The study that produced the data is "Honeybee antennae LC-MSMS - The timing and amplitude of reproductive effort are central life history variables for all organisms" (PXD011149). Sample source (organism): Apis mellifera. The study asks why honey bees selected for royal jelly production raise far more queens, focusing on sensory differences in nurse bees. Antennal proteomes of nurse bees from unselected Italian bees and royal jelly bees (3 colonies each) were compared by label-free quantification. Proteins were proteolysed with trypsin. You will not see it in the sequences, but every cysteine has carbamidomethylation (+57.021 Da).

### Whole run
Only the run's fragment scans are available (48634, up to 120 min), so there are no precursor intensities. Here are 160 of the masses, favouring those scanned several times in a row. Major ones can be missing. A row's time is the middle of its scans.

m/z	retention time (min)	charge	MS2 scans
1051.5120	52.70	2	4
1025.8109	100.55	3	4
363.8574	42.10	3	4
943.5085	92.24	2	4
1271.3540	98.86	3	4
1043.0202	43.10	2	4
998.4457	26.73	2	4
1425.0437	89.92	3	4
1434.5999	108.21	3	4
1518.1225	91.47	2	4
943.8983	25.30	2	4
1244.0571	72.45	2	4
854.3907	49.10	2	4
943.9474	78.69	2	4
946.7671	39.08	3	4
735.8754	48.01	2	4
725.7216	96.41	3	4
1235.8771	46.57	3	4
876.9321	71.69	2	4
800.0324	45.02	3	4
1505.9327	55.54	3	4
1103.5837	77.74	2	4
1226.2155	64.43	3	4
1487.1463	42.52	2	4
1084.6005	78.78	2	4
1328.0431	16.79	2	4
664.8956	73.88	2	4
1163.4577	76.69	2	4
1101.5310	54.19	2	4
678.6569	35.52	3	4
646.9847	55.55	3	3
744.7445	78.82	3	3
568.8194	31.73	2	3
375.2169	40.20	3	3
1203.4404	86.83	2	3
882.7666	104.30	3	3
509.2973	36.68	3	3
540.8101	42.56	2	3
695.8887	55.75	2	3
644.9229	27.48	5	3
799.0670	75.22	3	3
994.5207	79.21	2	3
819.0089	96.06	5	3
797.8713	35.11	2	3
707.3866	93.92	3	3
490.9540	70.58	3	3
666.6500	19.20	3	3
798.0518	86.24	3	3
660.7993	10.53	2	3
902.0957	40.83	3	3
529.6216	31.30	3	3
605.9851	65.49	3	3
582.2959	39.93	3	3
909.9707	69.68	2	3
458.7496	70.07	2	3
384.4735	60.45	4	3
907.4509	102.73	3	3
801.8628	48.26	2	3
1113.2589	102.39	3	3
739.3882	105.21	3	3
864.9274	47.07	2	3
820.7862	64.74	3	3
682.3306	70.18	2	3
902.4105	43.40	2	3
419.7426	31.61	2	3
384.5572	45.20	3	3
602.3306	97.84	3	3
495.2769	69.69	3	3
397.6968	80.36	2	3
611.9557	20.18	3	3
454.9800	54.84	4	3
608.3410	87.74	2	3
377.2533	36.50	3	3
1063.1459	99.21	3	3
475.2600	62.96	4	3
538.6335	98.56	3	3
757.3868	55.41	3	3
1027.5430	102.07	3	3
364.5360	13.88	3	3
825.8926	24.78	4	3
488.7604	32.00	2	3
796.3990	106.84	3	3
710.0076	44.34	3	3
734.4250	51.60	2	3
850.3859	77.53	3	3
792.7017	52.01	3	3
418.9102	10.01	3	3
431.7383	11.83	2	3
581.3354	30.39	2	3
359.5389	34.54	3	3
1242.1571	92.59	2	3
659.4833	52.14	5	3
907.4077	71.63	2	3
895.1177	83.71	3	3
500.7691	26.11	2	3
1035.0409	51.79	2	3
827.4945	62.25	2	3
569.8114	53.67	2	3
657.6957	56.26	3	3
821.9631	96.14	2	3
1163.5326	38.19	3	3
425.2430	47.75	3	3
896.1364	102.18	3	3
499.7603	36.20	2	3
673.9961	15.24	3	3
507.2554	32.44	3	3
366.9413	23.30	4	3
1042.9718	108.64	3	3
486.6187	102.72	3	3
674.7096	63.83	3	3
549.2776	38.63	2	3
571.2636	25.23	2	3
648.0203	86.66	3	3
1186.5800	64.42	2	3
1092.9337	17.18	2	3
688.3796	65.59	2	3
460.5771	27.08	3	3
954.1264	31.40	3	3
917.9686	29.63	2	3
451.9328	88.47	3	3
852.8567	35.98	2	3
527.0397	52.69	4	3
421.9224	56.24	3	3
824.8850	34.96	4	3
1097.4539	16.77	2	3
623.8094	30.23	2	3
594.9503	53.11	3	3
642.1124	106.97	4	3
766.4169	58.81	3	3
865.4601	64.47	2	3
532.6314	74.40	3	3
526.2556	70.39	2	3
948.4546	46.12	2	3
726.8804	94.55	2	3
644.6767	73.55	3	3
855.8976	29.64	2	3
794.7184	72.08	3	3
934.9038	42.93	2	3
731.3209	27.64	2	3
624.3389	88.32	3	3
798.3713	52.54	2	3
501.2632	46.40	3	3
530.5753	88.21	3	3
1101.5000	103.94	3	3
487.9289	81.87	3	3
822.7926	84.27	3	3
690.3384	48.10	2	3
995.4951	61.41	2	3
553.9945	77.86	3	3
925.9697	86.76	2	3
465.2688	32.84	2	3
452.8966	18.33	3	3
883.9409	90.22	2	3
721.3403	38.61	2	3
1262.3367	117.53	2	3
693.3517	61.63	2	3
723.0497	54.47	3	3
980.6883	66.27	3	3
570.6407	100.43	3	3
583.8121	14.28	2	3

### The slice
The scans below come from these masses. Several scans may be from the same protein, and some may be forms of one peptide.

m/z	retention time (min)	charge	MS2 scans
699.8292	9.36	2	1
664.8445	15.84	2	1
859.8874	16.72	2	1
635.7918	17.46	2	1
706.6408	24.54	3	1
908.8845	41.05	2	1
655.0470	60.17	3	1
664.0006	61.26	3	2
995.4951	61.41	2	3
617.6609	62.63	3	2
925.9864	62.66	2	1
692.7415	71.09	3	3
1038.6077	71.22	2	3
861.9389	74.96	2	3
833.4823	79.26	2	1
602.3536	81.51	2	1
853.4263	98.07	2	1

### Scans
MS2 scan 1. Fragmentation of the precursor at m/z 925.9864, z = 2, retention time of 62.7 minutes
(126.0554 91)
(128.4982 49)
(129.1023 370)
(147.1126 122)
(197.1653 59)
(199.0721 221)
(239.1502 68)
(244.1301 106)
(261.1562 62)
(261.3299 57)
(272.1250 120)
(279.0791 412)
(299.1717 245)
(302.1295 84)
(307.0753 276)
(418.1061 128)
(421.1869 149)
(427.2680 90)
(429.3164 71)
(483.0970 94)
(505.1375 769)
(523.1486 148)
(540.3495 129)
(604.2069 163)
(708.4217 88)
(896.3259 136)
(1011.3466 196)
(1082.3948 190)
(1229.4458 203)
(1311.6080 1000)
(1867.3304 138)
Labelled peaks: 147.1126 [y1], 1311.6080 [y12], 427.2680 [b4], 540.3495 [b5], 129.1023 [y1-18], 244.1301 [y2-18], 239.1502 [b2-18], 299.1717 [int(QGL)]
Candidate sequences:
* KQGLLPLTFANAGDYDK (prob. 0.60)
From: Aconitate hydratase, mitochondrial (408446, A0A7M7R2P2), if the peptide is right

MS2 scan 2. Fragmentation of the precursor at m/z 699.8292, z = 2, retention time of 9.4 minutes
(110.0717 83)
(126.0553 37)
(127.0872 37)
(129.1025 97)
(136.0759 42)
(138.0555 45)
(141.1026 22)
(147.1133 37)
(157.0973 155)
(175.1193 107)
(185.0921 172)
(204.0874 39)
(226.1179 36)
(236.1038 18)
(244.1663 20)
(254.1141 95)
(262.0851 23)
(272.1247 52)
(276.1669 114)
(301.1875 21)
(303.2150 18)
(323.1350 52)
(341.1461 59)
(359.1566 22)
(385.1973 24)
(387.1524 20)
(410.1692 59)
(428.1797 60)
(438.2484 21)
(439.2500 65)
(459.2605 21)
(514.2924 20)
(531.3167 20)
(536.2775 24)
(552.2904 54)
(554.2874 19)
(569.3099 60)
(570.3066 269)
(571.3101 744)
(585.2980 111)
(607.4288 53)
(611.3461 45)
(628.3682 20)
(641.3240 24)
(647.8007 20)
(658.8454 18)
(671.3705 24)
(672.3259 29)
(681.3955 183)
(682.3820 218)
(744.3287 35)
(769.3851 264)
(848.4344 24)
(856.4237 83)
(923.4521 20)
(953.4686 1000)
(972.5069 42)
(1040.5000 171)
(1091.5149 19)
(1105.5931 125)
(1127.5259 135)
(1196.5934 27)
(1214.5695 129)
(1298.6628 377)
Labelled peaks: 175.1193 [y1], 585.2980 [y5], 672.3259 [y6], 769.3851 [y7], 385.1973 [y7^2], 856.4237 [y8], 953.4686 [y9], 1040.5000 [y10], 1127.5259 [y11], 1214.5695 [y12], 185.0921 [b2], 272.1247 [b3], 359.1566 [b4], 647.8007 [y13-17^2], 254.1141 [b3-18], 341.1461 [b4-18], 428.1797 [b5-18], 157.0973 [a2]
Candidate sequences:
* SPSSSPSPSPSPER (prob. 0.99)
From: Calcium uniporter protein (LOC725974, A0A7M7MQ28)

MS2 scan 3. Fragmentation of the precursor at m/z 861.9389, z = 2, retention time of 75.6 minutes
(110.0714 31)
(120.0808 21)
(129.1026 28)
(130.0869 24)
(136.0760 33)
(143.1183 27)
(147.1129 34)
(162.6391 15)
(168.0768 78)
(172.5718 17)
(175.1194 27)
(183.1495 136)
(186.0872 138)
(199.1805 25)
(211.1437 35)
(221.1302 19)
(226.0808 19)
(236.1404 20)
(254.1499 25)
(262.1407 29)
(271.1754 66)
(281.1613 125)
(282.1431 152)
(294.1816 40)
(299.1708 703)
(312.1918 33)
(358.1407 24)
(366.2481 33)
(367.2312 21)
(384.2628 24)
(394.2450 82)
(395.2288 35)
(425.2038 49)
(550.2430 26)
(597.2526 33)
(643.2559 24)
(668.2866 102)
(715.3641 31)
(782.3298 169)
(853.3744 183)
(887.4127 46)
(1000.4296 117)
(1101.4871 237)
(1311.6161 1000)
Labelled peaks: 147.1129 [y1], 262.1407 [y2], 425.2038 [y3], 597.2526 [y5], 668.2866 [y6], 782.3298 [y7], 853.3744 [y8], 1000.4296 [y9], 1101.4871 [y10], 1311.6161 [y12], 186.0872 [b2], 299.1708 [b3], 129.1026 [y1-18], 130.0869 [y1-17], 168.0768 [b2-18], 281.1613 [b3-18], 282.1431 [b3-17], 394.2450 [b4-18], 395.2288 [b4-17], 271.1754 [a3], 183.1495 [int(LP-28)], 211.1437 [int(LP)], 294.1816 [int(PLT-18)], 312.1918 [int(PLT)], 120.0808 [imm. F], 136.0760 [imm. Y]
Candidate sequences:
* QGLLPLTFANAGDYDK (prob. 0.99)
From: Aconitate hydratase, mitochondrial (408446, A0A7M7R2P2)

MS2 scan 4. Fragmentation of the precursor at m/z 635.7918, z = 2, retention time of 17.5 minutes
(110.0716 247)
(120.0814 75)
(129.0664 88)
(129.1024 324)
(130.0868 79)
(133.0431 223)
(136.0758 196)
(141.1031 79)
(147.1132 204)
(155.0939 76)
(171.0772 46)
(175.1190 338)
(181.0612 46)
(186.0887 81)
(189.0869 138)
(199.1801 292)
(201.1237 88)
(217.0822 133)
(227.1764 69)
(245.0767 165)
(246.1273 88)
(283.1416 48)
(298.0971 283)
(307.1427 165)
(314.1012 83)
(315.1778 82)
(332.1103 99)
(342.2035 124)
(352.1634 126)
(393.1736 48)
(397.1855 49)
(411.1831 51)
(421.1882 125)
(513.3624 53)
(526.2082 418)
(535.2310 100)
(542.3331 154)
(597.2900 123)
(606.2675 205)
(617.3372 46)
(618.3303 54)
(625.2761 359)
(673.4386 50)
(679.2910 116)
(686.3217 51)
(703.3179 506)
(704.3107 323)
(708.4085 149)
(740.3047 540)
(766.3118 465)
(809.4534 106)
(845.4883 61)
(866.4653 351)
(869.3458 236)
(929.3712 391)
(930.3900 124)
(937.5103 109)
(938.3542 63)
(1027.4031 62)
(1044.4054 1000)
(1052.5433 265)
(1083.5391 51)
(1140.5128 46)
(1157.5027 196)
Labelled peaks: 175.1190 [y1], 679.2910 [y5], 766.3118 [y6], 929.3712 [y7], 1044.4054 [y8], 1157.5027 [y9], 227.1764 [b2], 342.2035 [b3], 199.1801 [a2], 133.0431 [imm. C(cam)], 136.0758 [imm. Y]
Candidate sequences:
* ILDYSCSQER (prob. 0.99)
From: Probable ubiquitin carboxyl-terminal hydrolase FAF-X isoform X1 (LOC411981, A0A7M7GPG3)
Another precursor seems to contribute: HCIDVDECATPANNCK, 3+, precursor 635.26. Ions: 147.1132 [y1], 298.0971 [b2], 307.1427 [y2], 411.1831 [b3], 421.1882 [y3], 526.2082 [b4], 535.2310 [y4], 606.2675 [y5], 625.2761 [b5], 703.3179 [y6], 740.3047 [b6], 869.3458 [b7]

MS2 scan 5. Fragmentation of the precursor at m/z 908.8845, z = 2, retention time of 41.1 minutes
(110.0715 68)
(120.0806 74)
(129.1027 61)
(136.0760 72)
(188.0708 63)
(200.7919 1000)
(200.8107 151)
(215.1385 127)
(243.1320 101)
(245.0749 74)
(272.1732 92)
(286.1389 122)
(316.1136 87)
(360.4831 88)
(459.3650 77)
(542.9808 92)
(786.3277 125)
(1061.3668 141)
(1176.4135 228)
Labelled peaks: 786.3277 [y6], 1176.4135 [y9], 243.1320 [b2], 129.1027 [y1-18], 215.1385 [a2], 286.1389 [int(GEV)], 316.1136 [int(EGE)], 136.0760 [imm. Y]
Candidate sequences:
* LEGEVIDCDYEESMK (prob. 0.60)
From: Probable ubiquitin carboxyl-terminal hydrolase FAF-X isoform X1 (LOC411981, A0A7M7GPG3), if the peptide is right

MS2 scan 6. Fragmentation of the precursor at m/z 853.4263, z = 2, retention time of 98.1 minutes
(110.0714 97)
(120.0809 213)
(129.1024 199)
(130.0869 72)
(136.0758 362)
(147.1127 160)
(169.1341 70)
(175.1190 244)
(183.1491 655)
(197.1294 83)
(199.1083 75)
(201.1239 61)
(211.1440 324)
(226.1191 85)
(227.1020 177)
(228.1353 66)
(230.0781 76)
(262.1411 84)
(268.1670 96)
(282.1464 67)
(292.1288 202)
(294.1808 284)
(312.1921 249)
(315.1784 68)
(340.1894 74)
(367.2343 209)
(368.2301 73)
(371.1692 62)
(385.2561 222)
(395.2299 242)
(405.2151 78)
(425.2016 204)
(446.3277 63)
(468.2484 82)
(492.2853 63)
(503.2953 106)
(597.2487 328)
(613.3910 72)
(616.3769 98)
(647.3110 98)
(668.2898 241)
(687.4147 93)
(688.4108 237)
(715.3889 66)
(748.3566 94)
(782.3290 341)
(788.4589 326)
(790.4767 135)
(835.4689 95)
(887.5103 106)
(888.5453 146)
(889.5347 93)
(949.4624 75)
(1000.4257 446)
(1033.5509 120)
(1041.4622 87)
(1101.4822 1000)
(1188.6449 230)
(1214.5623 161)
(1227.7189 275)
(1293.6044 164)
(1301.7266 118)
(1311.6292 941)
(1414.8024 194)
Against scan 3, this peptide measures about 17.03 Da lighter. Shared peaks include scan 3's y2, y3, y5, y6, y7, y9, y10 and y12. Shifted by that mass: that scan's b3 to 282.1464.
Labelled peaks: 147.1127 [y1], 262.1411 [y2], 425.2016 [y3], 597.2487 [y5], 668.2898 [y6], 782.3290 [y7], 1000.4257 [y9], 1101.4822 [y10], 1214.5623 [y11], 1311.6292 [y12], 282.1464 [b3], 395.2299 [b4], 492.2853 [b5], 129.1024 [y1-18], 130.0869 [y1-17], 1293.6044 [y12-18], 647.3110 [y12-18^2], 688.4108 [b7-18], 835.4689 [b8-18], 367.2343 [a4], 183.1491 [int(LP-28)], 211.1440 [int(LP)], 294.1808 [int(PLT-18)], 312.1921 [int(PLT)], 120.0809 [imm. F], 136.0758 [imm. Y]
Candidate sequences:
* [Gln->pyro-Glu]-QGLLPLTFANAGDYDK (prob. 0.99)
From: Aconitate hydratase, mitochondrial (408446, A0A7M7R2P2)

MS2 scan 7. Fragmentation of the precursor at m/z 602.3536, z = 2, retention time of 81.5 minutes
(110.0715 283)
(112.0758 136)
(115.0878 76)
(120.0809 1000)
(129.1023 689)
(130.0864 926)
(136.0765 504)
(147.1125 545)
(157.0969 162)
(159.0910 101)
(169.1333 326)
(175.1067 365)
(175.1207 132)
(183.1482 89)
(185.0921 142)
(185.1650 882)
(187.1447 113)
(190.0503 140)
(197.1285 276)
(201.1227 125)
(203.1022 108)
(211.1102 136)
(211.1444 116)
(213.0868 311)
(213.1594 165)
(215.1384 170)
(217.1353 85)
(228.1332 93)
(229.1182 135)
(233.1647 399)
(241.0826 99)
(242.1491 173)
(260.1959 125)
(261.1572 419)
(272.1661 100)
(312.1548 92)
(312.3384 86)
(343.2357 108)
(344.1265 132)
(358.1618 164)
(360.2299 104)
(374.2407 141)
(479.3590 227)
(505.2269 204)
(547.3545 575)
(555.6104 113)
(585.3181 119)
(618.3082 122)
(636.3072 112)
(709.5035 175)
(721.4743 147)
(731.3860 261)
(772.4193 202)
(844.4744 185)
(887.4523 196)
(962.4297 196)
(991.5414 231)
Labelled peaks: 147.1125 [y1], 261.1572 [y2], 374.2407 [y3], 731.3860 [y6], 844.4744 [y7], 991.5414 [y8], 213.1594 [b2], 360.2299 [b3], 129.1023 [y1-18], 130.0864 [y1-17], 585.3181 [y5-17], 185.1650 [a2], 358.1618 [int(LED)], 505.2269 [int(FLED)], 120.0809 [imm. F]
Candidate sequences:
* VIFLEDILNK (prob. 0.99)
From: Probable arginine--tRNA ligase, mitochondrial (LOC552307, A0A7M7MX59)

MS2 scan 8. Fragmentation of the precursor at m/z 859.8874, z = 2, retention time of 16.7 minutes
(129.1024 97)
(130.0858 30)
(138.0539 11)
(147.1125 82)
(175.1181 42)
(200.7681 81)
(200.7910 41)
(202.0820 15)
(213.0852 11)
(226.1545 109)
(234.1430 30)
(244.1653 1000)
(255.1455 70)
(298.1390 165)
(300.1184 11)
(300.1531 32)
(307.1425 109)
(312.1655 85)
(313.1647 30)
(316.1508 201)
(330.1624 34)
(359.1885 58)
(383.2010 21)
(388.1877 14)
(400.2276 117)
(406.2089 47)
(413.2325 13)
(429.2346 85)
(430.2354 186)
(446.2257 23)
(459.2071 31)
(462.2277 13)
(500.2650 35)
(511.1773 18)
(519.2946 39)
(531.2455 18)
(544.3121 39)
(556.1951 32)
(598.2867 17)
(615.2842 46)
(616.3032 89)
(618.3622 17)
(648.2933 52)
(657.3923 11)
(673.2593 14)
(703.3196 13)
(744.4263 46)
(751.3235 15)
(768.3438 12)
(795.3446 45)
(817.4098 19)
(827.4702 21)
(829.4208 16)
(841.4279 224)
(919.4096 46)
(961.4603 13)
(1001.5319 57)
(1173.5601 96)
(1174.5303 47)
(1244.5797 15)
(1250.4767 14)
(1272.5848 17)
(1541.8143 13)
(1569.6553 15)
Labelled peaks: 147.1125 [y1], 307.1425 [y2], 406.2089 [y3], 519.2946 [y4], 618.3622 [y5], 1173.5601 [y10], 129.1024 [y1-18], 130.0858 [y1-17], 829.4208 [y7-18], 213.0852 [b2-18], 300.1184 [b3-18]
Candidate sequences:
* ETSNNPDNNDVLVCK (prob. 0.90)
From: Probable ubiquitin carboxyl-terminal hydrolase FAF-X isoform X1 (LOC411981, A0A7M7GPG3)

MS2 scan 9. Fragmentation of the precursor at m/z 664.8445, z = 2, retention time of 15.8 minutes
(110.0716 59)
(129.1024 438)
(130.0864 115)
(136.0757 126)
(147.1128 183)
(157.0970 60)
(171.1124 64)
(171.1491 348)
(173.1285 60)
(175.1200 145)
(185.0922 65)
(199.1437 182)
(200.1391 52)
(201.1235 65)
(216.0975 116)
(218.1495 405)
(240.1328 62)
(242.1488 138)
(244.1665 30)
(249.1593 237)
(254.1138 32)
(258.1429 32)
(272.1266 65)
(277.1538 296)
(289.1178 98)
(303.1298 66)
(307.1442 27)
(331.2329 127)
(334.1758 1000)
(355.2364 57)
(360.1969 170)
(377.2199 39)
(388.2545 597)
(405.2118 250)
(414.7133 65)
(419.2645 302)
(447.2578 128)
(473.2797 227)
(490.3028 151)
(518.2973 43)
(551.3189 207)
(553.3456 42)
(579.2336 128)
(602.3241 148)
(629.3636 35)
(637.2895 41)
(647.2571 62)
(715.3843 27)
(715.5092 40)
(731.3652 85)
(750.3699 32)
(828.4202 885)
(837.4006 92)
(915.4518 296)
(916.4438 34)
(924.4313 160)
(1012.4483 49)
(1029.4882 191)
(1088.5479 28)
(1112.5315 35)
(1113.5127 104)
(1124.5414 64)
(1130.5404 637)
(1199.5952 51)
Labelled peaks: 175.1200 [y1], 360.1969 [y3], 473.2797 [y4], 602.3241 [y5], 731.3652 [y6], 828.4202 [y7], 414.7133 [y7^2], 915.4518 [y8], 1029.4882 [y9], 1130.5404 [y10], 199.1437 [b2], 1112.5315 [y10-18], 1113.5127 [y10-17], 171.1491 [a2], 303.1298 [int(TNS)]
Candidate sequences:
* VVTNSPEEIANR (prob. 0.99)
From: Probable ubiquitin carboxyl-terminal hydrolase FAF-X isoform X1 (LOC411981, A0A7M7GPG3)

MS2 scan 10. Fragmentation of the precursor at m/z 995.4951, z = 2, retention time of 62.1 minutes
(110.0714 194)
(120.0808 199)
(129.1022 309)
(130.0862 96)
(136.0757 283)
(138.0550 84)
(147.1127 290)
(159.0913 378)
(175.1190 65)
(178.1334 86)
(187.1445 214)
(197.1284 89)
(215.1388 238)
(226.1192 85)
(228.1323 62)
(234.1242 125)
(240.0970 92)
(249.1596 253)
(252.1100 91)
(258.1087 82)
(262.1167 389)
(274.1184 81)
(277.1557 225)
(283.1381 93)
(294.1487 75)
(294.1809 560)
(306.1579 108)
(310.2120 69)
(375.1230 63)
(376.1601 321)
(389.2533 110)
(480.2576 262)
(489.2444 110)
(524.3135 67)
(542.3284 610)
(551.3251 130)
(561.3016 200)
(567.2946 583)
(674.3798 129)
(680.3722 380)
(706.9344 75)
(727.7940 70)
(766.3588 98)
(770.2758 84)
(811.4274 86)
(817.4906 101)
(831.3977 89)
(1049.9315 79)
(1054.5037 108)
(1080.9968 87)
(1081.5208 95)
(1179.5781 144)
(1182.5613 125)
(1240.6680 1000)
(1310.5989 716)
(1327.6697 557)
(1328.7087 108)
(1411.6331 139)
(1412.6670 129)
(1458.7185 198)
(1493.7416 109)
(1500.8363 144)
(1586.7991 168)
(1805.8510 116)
Labelled peaks: 147.1127 [y1], 294.1809 [y2], 480.2576 [y3], 567.2946 [y4], 1179.5781 [y9], 215.1388 [b2], 680.3722 [b6], 811.4274 [b7], 1054.5037 [b9], 1182.5613 [b10], 1310.5989 [b11], 129.1022 [y1-18], 130.0862 [y1-17], 277.1557 [y2-17], 766.3588 [y12-17^2], 197.1284 [b2-18], 310.2120 [b3-18], 187.1445 [a2], 228.1323 [int(LN)], 240.0970 [int(EQ-18)], 252.1100 [int(NH)], 258.1087 [int(EQ)], 274.1184 [int(SW)], 110.0714 [imm. H], 120.0808 [imm. F], 159.0913 [imm. W]
Candidate sequences:
* ITLNHTMNEQQISWFK (prob. 0.99)
From: Aconitate hydratase, mitochondrial (408446, A0A7M7R2P2)
Another precursor seems to contribute: NFNILDKNNVFKPQGIK, 2+, precursor 995.05. Ions: 262.1167 [b2], 376.1601 [b3], 489.2444 [b4], 542.3284 [y5], 817.4906 [y7]

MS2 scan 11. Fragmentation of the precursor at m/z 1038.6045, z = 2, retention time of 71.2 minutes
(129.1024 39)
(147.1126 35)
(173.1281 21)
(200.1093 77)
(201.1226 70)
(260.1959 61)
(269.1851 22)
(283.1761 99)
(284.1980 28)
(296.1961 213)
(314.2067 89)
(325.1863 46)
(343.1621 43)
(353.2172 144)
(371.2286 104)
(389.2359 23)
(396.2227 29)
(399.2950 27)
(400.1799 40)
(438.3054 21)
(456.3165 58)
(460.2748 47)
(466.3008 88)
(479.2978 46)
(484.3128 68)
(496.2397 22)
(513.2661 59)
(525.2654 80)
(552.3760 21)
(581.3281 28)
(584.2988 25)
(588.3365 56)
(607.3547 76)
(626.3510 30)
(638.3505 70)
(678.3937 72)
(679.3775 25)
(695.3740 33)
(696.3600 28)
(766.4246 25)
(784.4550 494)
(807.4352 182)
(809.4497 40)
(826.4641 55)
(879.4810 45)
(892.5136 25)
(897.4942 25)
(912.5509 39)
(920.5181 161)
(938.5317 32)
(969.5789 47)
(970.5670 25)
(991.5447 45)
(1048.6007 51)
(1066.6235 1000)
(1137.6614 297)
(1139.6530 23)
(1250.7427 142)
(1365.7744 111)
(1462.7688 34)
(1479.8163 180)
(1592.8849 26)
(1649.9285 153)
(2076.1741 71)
Labelled peaks: 147.1126 [y1], 260.1959 [y2], 389.2359 [y3], 460.2748 [y4], 588.3365 [y5], 784.4550 [y7], 912.5509 [y8], 969.5789 [y9], 1066.6235 [y10], 1137.6614 [y11], 1250.7427 [y12], 1365.7744 [y13], 1479.8163 [y14], 1592.8849 [y15], 1649.9285 [y16], 201.1226 [b2], 314.2067 [b3], 484.3128 [b5], 826.4641 [b8], 129.1024 [y1-18], 371.2286 [y3-18], 1048.6007 [y10-18], 296.1961 [b3-18], 466.3008 [b5-18], 173.1281 [a2], 456.3165 [a5], 283.1761 [int(PGK)], 284.1980 [int(LLG)], 325.1863 [int(PVQ)], 343.1621 [int(LND)], 396.2227 [int(PVQA)], 400.1799 [int(GLND)], 479.2978 [int(PGKPV)], 525.2654 [int(PVQAE)], 607.3547 [int(PGKPVQ)], 638.3505 [int(PVQAEI)]
Candidate sequences:
* ISLLGLNDLAPGKPVQAEIK (prob. 0.99)
From: Aconitate hydratase, mitochondrial (408446, A0A7M7R2P2)

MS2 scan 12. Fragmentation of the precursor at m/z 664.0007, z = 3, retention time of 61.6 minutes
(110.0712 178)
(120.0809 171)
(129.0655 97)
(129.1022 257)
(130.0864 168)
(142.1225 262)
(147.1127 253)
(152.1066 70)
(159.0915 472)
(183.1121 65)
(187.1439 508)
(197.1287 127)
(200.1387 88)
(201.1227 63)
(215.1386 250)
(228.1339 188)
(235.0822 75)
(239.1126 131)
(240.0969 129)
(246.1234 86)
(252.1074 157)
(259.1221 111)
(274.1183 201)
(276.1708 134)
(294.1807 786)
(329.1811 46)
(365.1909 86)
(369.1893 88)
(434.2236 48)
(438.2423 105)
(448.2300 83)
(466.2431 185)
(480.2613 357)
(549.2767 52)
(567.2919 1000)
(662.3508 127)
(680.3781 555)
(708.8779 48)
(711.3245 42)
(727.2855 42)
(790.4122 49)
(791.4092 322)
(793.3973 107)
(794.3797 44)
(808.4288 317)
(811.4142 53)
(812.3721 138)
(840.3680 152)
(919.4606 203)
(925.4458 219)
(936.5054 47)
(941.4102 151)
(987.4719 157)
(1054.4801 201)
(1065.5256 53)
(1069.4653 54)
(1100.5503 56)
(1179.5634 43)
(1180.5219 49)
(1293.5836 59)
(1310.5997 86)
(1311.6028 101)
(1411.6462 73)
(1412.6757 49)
The same neutral mass as scan 10, at another charge and at about the same time. Recurring here: that scan's b7, b9, b11, y1, y2, y3, y4 and y9.
Labelled peaks: 147.1127 [y1], 294.1807 [y2], 480.2613 [y3], 567.2919 [y4], 808.4288 [y6], 936.5054 [y7], 1065.5256 [y8], 1179.5634 [y9], 1411.6462 [y11], 215.1386 [b2], 680.3781 [b6], 811.4142 [b7], 925.4458 [b8], 1054.4801 [b9], 1310.5997 [b11], 129.1022 [y1-18], 130.0864 [y1-17], 276.1708 [y2-18], 549.2767 [y4-18], 790.4122 [y6-18], 791.4092 [y6-17], 919.4606 [y7-17], 197.1287 [b2-18], 662.3508 [b6-18], 793.3973 [b7-18], 794.3797 [b7-17], 1293.5836 [b11-17], 187.1439 [a2], 183.1121 [int(IS-18)], 200.1387 [int(LN-28)], 201.1227 [int(IS)], 228.1339 [int(LN)], 239.1126 [int(HT)], 246.1234 [int(SW-28)], 252.1074 [int(NH)], 274.1183 [int(SW)], 329.1811 [int(TLN)], 365.1909 [int(LNH)], 466.2431 [int(TLNH)], 110.0712 [imm. H], 120.0809 [imm. F], 159.0915 [imm. W], 1311.6028 [b11 M+1]
Candidate sequences:
* ITLNHTMNEQQISWFK (prob. 0.99)
From: Aconitate hydratase, mitochondrial (408446, A0A7M7R2P2)

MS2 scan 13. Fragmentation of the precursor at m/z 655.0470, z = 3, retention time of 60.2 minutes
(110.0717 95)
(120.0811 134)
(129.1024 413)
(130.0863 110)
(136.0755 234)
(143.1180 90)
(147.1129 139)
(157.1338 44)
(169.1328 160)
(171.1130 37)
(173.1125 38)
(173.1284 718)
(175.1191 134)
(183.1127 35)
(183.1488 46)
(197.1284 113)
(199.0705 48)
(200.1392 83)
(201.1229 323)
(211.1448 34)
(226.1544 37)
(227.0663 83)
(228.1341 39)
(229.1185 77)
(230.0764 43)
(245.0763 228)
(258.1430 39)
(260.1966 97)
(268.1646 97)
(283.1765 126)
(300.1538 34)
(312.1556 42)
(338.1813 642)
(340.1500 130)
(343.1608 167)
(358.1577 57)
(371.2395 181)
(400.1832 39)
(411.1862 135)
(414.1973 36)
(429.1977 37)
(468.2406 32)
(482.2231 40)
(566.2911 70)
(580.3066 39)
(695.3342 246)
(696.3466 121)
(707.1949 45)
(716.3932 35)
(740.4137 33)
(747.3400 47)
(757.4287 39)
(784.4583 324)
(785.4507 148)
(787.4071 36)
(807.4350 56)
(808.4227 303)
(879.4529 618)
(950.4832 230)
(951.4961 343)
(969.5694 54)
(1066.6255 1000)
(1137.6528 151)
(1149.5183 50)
Against scan 11, this peptide measures about 113.08 Da lighter. The peaks in common include that scan's y1, y2, y7, y9, y10 and y11.
Labelled peaks: 147.1129 [y1], 260.1966 [y2], 784.4583 [y7], 969.5694 [y9], 1066.6255 [y10], 1137.6528 [y11], 740.4137 [y14^2], 201.1229 [b2], 129.1024 [y1-18], 130.0863 [y1-17], 183.1127 [b2-18], 696.3466 [b7-17], 173.1284 [a2], 283.1765 [int(PGK)], 300.1538 [int(DLA)], 343.1608 [int(LND)], 400.1832 [int(GLND)], 414.1973 [int(NDLA)]
Candidate sequences:
* SLLGLNDLAPGKPVQAEIK (prob. 0.90)
From: Aconitate hydratase, mitochondrial (408446, A0A7M7R2P2)

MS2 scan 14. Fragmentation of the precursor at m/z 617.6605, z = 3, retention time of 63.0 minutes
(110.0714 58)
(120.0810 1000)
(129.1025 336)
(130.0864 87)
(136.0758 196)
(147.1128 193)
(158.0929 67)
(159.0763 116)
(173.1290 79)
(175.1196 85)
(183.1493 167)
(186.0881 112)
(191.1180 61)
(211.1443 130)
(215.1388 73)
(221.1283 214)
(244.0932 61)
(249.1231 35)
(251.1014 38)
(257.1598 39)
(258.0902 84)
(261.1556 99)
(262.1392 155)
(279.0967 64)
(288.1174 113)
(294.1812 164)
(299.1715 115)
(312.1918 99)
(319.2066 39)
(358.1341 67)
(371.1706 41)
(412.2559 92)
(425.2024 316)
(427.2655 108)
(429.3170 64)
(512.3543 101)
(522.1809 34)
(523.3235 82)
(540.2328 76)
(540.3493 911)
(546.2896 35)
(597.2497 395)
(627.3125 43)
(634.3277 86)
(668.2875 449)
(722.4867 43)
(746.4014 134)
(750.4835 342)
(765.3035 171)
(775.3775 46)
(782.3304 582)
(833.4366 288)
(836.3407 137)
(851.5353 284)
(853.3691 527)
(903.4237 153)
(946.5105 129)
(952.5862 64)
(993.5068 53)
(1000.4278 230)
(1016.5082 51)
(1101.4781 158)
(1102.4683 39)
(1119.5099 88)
Compared with scan 3, the neutral mass is about 128.10 Da heavier. The peaks in common include that scan's y2, y3, y5, y6, y7, y8, y9 and y10. Shifted by that mass: scan 3's b3 to 427.2655 (b4 here).
Labelled peaks: 147.1128 [y1], 262.1392 [y2], 425.2024 [y3], 540.2328 [y4], 597.2497 [y5], 668.2875 [y6], 782.3304 [y7], 853.3691 [y8], 1000.4278 [y9], 1101.4781 [y10], 257.1598 [b2], 427.2655 [b4], 540.3493 [b5], 319.2066 [b6^2], 750.4835 [b7], 851.5353 [b8], 129.1025 [y1-18], 130.0864 [y1-17], 765.3035 [y7-17], 836.3407 [y8-17], 120.0810 [b2-18^2], 523.3235 [b5-17], 512.3543 [a5], 722.4867 [a7], 158.0929 [int(QG-28)], 183.1493 [int(LP-28)], 186.0881 [int(QG)], 211.1443 [int(LP)], 215.1388 [int(LT)], 221.1283 [int(TF-28)], 244.0932 [int(AGD)], 249.1231 [int(TF)], 251.1014 [int(DY-28)], 279.0967 [int(DY)], 294.1812 [int(PLT-18)], 299.1715 [int(QGL)], 312.1918 [int(PLT)], 358.1341 [int(NAGD)], 412.2559 [int(QGLL)], 136.0758 [imm. Y]
Candidate sequences:
* KQGLLPLTFANAGDYDK (prob. 0.99)
From: Aconitate hydratase, mitochondrial (408446, A0A7M7R2P2)

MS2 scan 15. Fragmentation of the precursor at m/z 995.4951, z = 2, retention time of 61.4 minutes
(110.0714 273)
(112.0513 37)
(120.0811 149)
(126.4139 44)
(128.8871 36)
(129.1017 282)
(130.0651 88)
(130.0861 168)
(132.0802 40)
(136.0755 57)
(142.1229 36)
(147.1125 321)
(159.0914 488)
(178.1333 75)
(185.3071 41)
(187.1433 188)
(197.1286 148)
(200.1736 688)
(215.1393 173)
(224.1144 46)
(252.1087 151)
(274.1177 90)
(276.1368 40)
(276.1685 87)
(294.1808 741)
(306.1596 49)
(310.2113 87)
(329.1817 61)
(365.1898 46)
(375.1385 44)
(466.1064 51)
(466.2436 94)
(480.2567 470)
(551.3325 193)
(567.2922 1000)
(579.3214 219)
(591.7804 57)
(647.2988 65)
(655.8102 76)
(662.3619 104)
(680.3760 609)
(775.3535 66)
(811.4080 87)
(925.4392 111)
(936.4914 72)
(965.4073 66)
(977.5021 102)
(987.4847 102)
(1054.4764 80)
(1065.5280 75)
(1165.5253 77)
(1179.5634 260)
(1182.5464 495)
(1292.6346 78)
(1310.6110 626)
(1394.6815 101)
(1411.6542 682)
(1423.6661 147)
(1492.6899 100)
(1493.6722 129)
Same precursor as scan 10. Recurring here: that scan's b6, b10, b11, y1, y2, y3, y4 and y9.
Labelled peaks: 147.1125 [y1], 294.1808 [y2], 480.2567 [y3], 567.2922 [y4], 936.4914 [y7], 1065.5280 [y8], 1179.5634 [y9], 1411.6542 [y11], 215.1393 [b2], 579.3214 [b5], 680.3760 [b6], 811.4080 [b7], 925.4392 [b8], 1182.5464 [b10], 591.7804 [b10^2], 1310.6110 [b11], 655.8102 [b11^2], 129.1017 [y1-18], 130.0861 [y1-17], 276.1685 [y2-18], 197.1286 [b2-18], 310.2113 [b3-18], 662.3619 [b6-18], 1165.5253 [b10-17], 647.2988 [b11-17^2], 187.1433 [a2], 224.1144 [int(NH-28)], 252.1087 [int(NH)], 274.1177 [int(SW)], 329.1817 [int(TLN)], 365.1898 [int(LNH)], 110.0714 [imm. H], 120.0811 [imm. F], 159.0914 [imm. W]
Candidate sequences:
* ITLNHTMNEQQISWFK (prob. 0.99)
From: Aconitate hydratase, mitochondrial (408446, A0A7M7R2P2)

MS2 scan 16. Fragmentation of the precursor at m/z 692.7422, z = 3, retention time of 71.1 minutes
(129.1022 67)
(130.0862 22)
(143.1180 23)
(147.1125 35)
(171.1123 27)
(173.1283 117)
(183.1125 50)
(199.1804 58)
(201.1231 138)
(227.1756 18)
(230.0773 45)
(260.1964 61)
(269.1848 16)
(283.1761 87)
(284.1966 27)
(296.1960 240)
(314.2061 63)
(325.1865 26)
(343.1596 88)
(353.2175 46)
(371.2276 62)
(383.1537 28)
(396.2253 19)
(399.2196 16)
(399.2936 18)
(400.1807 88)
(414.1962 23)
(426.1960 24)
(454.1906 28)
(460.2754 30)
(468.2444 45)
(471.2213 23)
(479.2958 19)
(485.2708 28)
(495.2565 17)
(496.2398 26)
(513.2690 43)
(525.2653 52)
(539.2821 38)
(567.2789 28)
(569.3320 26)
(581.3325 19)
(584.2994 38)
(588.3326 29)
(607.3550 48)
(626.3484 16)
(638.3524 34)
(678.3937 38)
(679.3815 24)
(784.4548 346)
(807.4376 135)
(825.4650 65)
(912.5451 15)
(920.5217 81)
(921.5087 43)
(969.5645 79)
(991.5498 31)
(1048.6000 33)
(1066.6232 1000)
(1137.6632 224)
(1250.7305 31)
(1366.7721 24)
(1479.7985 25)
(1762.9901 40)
Same neutral mass as scan 11, at another charge and at about the same time. Shared peaks include that scan's y5, y7, y8, y9, y10, y11, y12 and y14.
Labelled peaks: 147.1125 [y1], 260.1964 [y2], 460.2754 [y4], 588.3326 [y5], 784.4548 [y7], 912.5451 [y8], 969.5645 [y9], 1066.6232 [y10], 1137.6632 [y11], 569.3320 [y11^2], 1250.7305 [y12], 1479.7985 [y14], 825.4650 [y16^2], 1762.9901 [y17], 201.1231 [b2], 314.2061 [b3], 129.1022 [y1-18], 130.0862 [y1-17], 371.2276 [y3-18], 1048.6000 [y10-18], 183.1125 [b2-18], 296.1960 [b3-18], 173.1283 [a2], 143.1180 [int(LG-28)], 171.1123 [int(LG)], 199.1804 [int(LL-28)], 227.1756 [int(LL)], 230.0773 [int(ND)], 283.1761 [int(PGK)], 284.1966 [int(LLG)], 325.1865 [int(PVQ)], 343.1596 [int(LND)], 396.2253 [int(PVQA)], 400.1807 [int(GLND)], 414.1962 [int(NDLA)], 479.2958 [int(PGKPV)], 525.2653 [int(PVQAE)], 607.3550 [int(PGKPVQ)], 638.3524 [int(PVQAEI)]
Candidate sequences:
* ISLLGLNDLAPGKPVQAEIK (prob. 0.99)
From: Aconitate hydratase, mitochondrial (408446, A0A7M7R2P2)

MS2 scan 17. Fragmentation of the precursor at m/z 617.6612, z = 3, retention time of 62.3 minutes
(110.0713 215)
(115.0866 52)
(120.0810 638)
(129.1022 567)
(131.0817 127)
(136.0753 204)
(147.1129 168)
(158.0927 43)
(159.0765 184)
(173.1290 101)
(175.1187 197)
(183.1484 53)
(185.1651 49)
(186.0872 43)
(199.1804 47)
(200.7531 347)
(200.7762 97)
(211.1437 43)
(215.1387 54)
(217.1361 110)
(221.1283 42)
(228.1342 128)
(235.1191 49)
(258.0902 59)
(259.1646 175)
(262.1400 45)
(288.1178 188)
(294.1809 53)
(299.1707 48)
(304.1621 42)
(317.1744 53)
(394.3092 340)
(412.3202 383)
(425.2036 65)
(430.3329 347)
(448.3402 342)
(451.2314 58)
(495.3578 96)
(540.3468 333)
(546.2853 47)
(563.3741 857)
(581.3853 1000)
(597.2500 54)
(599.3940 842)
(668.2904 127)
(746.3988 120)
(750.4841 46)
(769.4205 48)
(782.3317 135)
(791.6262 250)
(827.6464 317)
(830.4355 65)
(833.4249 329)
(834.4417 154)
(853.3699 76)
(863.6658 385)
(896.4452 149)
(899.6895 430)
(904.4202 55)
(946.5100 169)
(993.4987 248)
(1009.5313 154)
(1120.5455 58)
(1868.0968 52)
The same precursor as scan 14. The peaks in common include scan 14's b7, y1, y2, y3, y5, y6, y7 and y8.
Labelled peaks: 147.1129 [y1], 262.1400 [y2], 425.2036 [y3], 597.2500 [y5], 668.2904 [y6], 782.3317 [y7], 853.3699 [y8], 540.3468 [b5], 750.4841 [b7], 129.1022 [y1-18], 120.0810 [b2-18^2], 136.0753 [imm. Y]
Candidate sequences:
* KQGLLPLTFANAGDYDK (prob. 0.99)
From: Aconitate hydratase, mitochondrial (408446, A0A7M7R2P2)

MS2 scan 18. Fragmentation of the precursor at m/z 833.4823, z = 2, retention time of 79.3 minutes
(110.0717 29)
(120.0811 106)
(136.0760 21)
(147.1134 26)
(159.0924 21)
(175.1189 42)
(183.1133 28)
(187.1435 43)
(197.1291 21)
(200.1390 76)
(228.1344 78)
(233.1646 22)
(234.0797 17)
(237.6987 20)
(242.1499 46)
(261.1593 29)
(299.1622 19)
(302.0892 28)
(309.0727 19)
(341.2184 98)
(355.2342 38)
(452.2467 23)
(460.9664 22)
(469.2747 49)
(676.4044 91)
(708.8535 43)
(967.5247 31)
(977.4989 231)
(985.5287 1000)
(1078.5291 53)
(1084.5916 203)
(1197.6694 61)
Labelled peaks: 175.1189 [y1], 676.4044 [y6], 985.5287 [y9], 1084.5916 [y10], 1197.6694 [y11], 228.1344 [b2], 341.2184 [b3], 469.2747 [b4], 967.5247 [y9-18], 452.2467 [b4-17], 200.1390 [a2], 197.1291 [int(VP)], 242.1499 [int(LQ)], 355.2342 [int(LLQ)]
Candidate sequences:
* NLLQLVPPDTLTVSR (prob. 0.99)
From: Probable ubiquitin carboxyl-terminal hydrolase FAF-X isoform X1 (LOC411981, A0A7M7GPG3)

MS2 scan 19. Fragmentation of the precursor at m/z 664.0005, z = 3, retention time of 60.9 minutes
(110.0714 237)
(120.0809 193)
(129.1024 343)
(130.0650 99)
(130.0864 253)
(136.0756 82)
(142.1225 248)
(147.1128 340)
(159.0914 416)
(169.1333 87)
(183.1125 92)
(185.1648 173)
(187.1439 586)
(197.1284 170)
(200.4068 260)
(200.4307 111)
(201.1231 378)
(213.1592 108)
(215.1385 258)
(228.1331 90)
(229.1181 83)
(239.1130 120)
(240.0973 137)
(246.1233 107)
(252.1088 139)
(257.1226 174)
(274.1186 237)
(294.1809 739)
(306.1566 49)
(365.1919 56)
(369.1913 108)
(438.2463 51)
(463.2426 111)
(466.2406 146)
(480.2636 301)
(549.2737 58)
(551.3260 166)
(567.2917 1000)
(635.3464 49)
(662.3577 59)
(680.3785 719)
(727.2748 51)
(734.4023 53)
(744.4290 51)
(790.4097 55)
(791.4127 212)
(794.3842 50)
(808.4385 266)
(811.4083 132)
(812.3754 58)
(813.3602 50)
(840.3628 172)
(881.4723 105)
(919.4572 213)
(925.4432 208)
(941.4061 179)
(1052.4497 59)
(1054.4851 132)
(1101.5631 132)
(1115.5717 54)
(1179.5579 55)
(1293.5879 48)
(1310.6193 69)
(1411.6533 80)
The same precursor as scan 12. Shared peaks include scan 12's b11, y1, y2, y3, y4, y6, y9 and y11.
Labelled peaks: 147.1128 [y1], 294.1809 [y2], 480.2636 [y3], 567.2917 [y4], 808.4385 [y6], 1179.5579 [y9], 1411.6533 [y11], 215.1385 [b2], 680.3785 [b6], 811.4083 [b7], 925.4432 [b8], 1054.4851 [b9], 1310.6193 [b11], 129.1024 [y1-18], 130.0864 [y1-17], 463.2426 [y3-17], 549.2737 [y4-18], 790.4097 [y6-18], 791.4127 [y6-17], 919.4572 [y7-17], 197.1284 [b2-18], 662.3577 [b6-18], 794.3842 [b7-17], 1293.5879 [b11-17], 187.1439 [a2], 183.1125 [int(IS-18)], 201.1231 [int(IS)], 228.1331 [int(LN)], 239.1130 [int(HT)], 246.1233 [int(SW-28)], 252.1088 [int(NH)], 257.1226 [int(QQ)], 274.1186 [int(SW)], 365.1919 [int(LNH)], 466.2406 [int(TLNH)], 110.0714 [imm. H], 120.0809 [imm. F], 159.0914 [imm. W]
Candidate sequences:
* ITLNHTMNEQQISWFK (prob. 0.99)
From: Aconitate hydratase, mitochondrial (408446, A0A7M7R2P2)

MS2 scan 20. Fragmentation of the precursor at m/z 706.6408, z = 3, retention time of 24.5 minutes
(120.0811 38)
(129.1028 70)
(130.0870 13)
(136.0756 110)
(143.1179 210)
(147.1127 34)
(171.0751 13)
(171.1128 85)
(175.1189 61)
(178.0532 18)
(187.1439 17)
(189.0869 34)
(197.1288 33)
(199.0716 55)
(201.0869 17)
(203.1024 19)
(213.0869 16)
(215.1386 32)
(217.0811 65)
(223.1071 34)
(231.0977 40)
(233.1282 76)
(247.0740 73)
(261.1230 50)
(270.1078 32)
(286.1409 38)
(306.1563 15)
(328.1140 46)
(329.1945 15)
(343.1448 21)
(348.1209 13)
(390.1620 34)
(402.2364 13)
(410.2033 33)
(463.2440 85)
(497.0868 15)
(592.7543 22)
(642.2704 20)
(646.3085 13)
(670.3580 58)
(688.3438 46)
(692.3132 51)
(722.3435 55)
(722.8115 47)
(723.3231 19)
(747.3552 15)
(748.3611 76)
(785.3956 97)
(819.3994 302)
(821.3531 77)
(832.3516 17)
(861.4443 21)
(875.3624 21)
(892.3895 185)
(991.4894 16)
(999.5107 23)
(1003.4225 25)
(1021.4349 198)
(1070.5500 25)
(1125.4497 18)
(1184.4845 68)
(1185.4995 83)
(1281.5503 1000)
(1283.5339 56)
Labelled peaks: 175.1189 [y1], 463.2440 [y3], 692.3132 [y5], 821.3531 [y6], 892.3895 [y7], 1021.4349 [y8], 592.7543 [y9^2], 1281.5503 [y10], 722.8115 [y11^2], 171.1128 [b2], 286.1409 [b3], 875.3624 [y7-17], 1003.4225 [y8-18], 143.1179 [a2], 189.0869 [int(DT-28)], 199.0716 [int(DT-18)], 201.0869 [int(EA)], 203.1024 [int(TE-28)], 213.0869 [int(TE-18)], 217.0811 [int(DT)], 231.0977 [int(TE)], 233.1282 [int(YP-28)], 261.1230 [int(YP)], 136.0756 [imm. Y]
Candidate sequences:
* GLDTEASYPYEAENDKCR (prob. 0.99)
From: Cathepsin L1 (552756, A0A7M7GMF0)

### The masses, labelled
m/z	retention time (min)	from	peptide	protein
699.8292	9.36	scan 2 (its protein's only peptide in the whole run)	SPSSSPSPSPSPER	Calcium uniporter protein (A0A7M7MQ28) (rests on one peptide)
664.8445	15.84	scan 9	VVTNSPEEIANR	Probable ubiquitin carboxyl-terminal hydrolase FAF-X isoform X1 (A0A7M7GPG3)
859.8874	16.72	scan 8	ETSNNPDNNDVLVCK	Probable ubiquitin carboxyl-terminal hydrolase FAF-X isoform X1 (A0A7M7GPG3)
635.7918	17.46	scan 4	ILDYSCSQER	Probable ubiquitin carboxyl-terminal hydrolase FAF-X isoform X1 (A0A7M7GPG3)
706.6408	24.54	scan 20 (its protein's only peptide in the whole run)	GLDTEASYPYEAENDKCR	Cathepsin L1 (A0A7M7GMF0) (rests on one peptide)
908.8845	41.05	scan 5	LEGEVIDCDYEESMK (uncertain)	Probable ubiquitin carboxyl-terminal hydrolase FAF-X isoform X1 (A0A7M7GPG3), if the peptide is right
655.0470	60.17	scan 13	SLLGLNDLAPGKPVQAEIK	Aconitate hydratase, mitochondrial (A0A7M7R2P2)
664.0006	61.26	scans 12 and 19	ITLNHTMNEQQISWFK	Aconitate hydratase, mitochondrial (A0A7M7R2P2)
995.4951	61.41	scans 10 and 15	ITLNHTMNEQQISWFK	Aconitate hydratase, mitochondrial (A0A7M7R2P2)
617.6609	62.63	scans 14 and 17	KQGLLPLTFANAGDYDK	Aconitate hydratase, mitochondrial (A0A7M7R2P2)
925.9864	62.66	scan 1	KQGLLPLTFANAGDYDK (uncertain)	Aconitate hydratase, mitochondrial (A0A7M7R2P2), if the peptide is right
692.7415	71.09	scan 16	ISLLGLNDLAPGKPVQAEIK	Aconitate hydratase, mitochondrial (A0A7M7R2P2)
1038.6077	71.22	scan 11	ISLLGLNDLAPGKPVQAEIK	Aconitate hydratase, mitochondrial (A0A7M7R2P2)
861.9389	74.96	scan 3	QGLLPLTFANAGDYDK	Aconitate hydratase, mitochondrial (A0A7M7R2P2)
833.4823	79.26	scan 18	NLLQLVPPDTLTVSR	Probable ubiquitin carboxyl-terminal hydrolase FAF-X isoform X1 (A0A7M7GPG3)
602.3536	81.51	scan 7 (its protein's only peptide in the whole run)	VIFLEDILNK	Probable arginine--tRNA ligase, mitochondrial (A0A7M7MX59) (rests on one peptide)
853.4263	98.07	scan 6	[Gln->pyro-Glu]-QGLLPLTFANAGDYDK	Aconitate hydratase, mitochondrial (A0A7M7R2P2)

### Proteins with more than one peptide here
- Scans 3, 6, 10, 11, 12, 13, 14, 15, 16, 17 and 19: 5 peptides of Aconitate hydratase, mitochondrial (408446, A0A7M7R2P2). These scans cover residues 707-723, 730-749 and 758-773 of its 788 residues. Scan 1 may belong here too.
- Scans 4, 8, 9 and 18: 4 peptides of Probable ubiquitin carboxyl-terminal hydrolase FAF-X isoform X1 (LOC411981, A0A7M7GPG3). These scans cover residues 539-548, 779-790, 1049-1063 and 1303-1317 of its 2588 residues. Scan 5 may belong here too.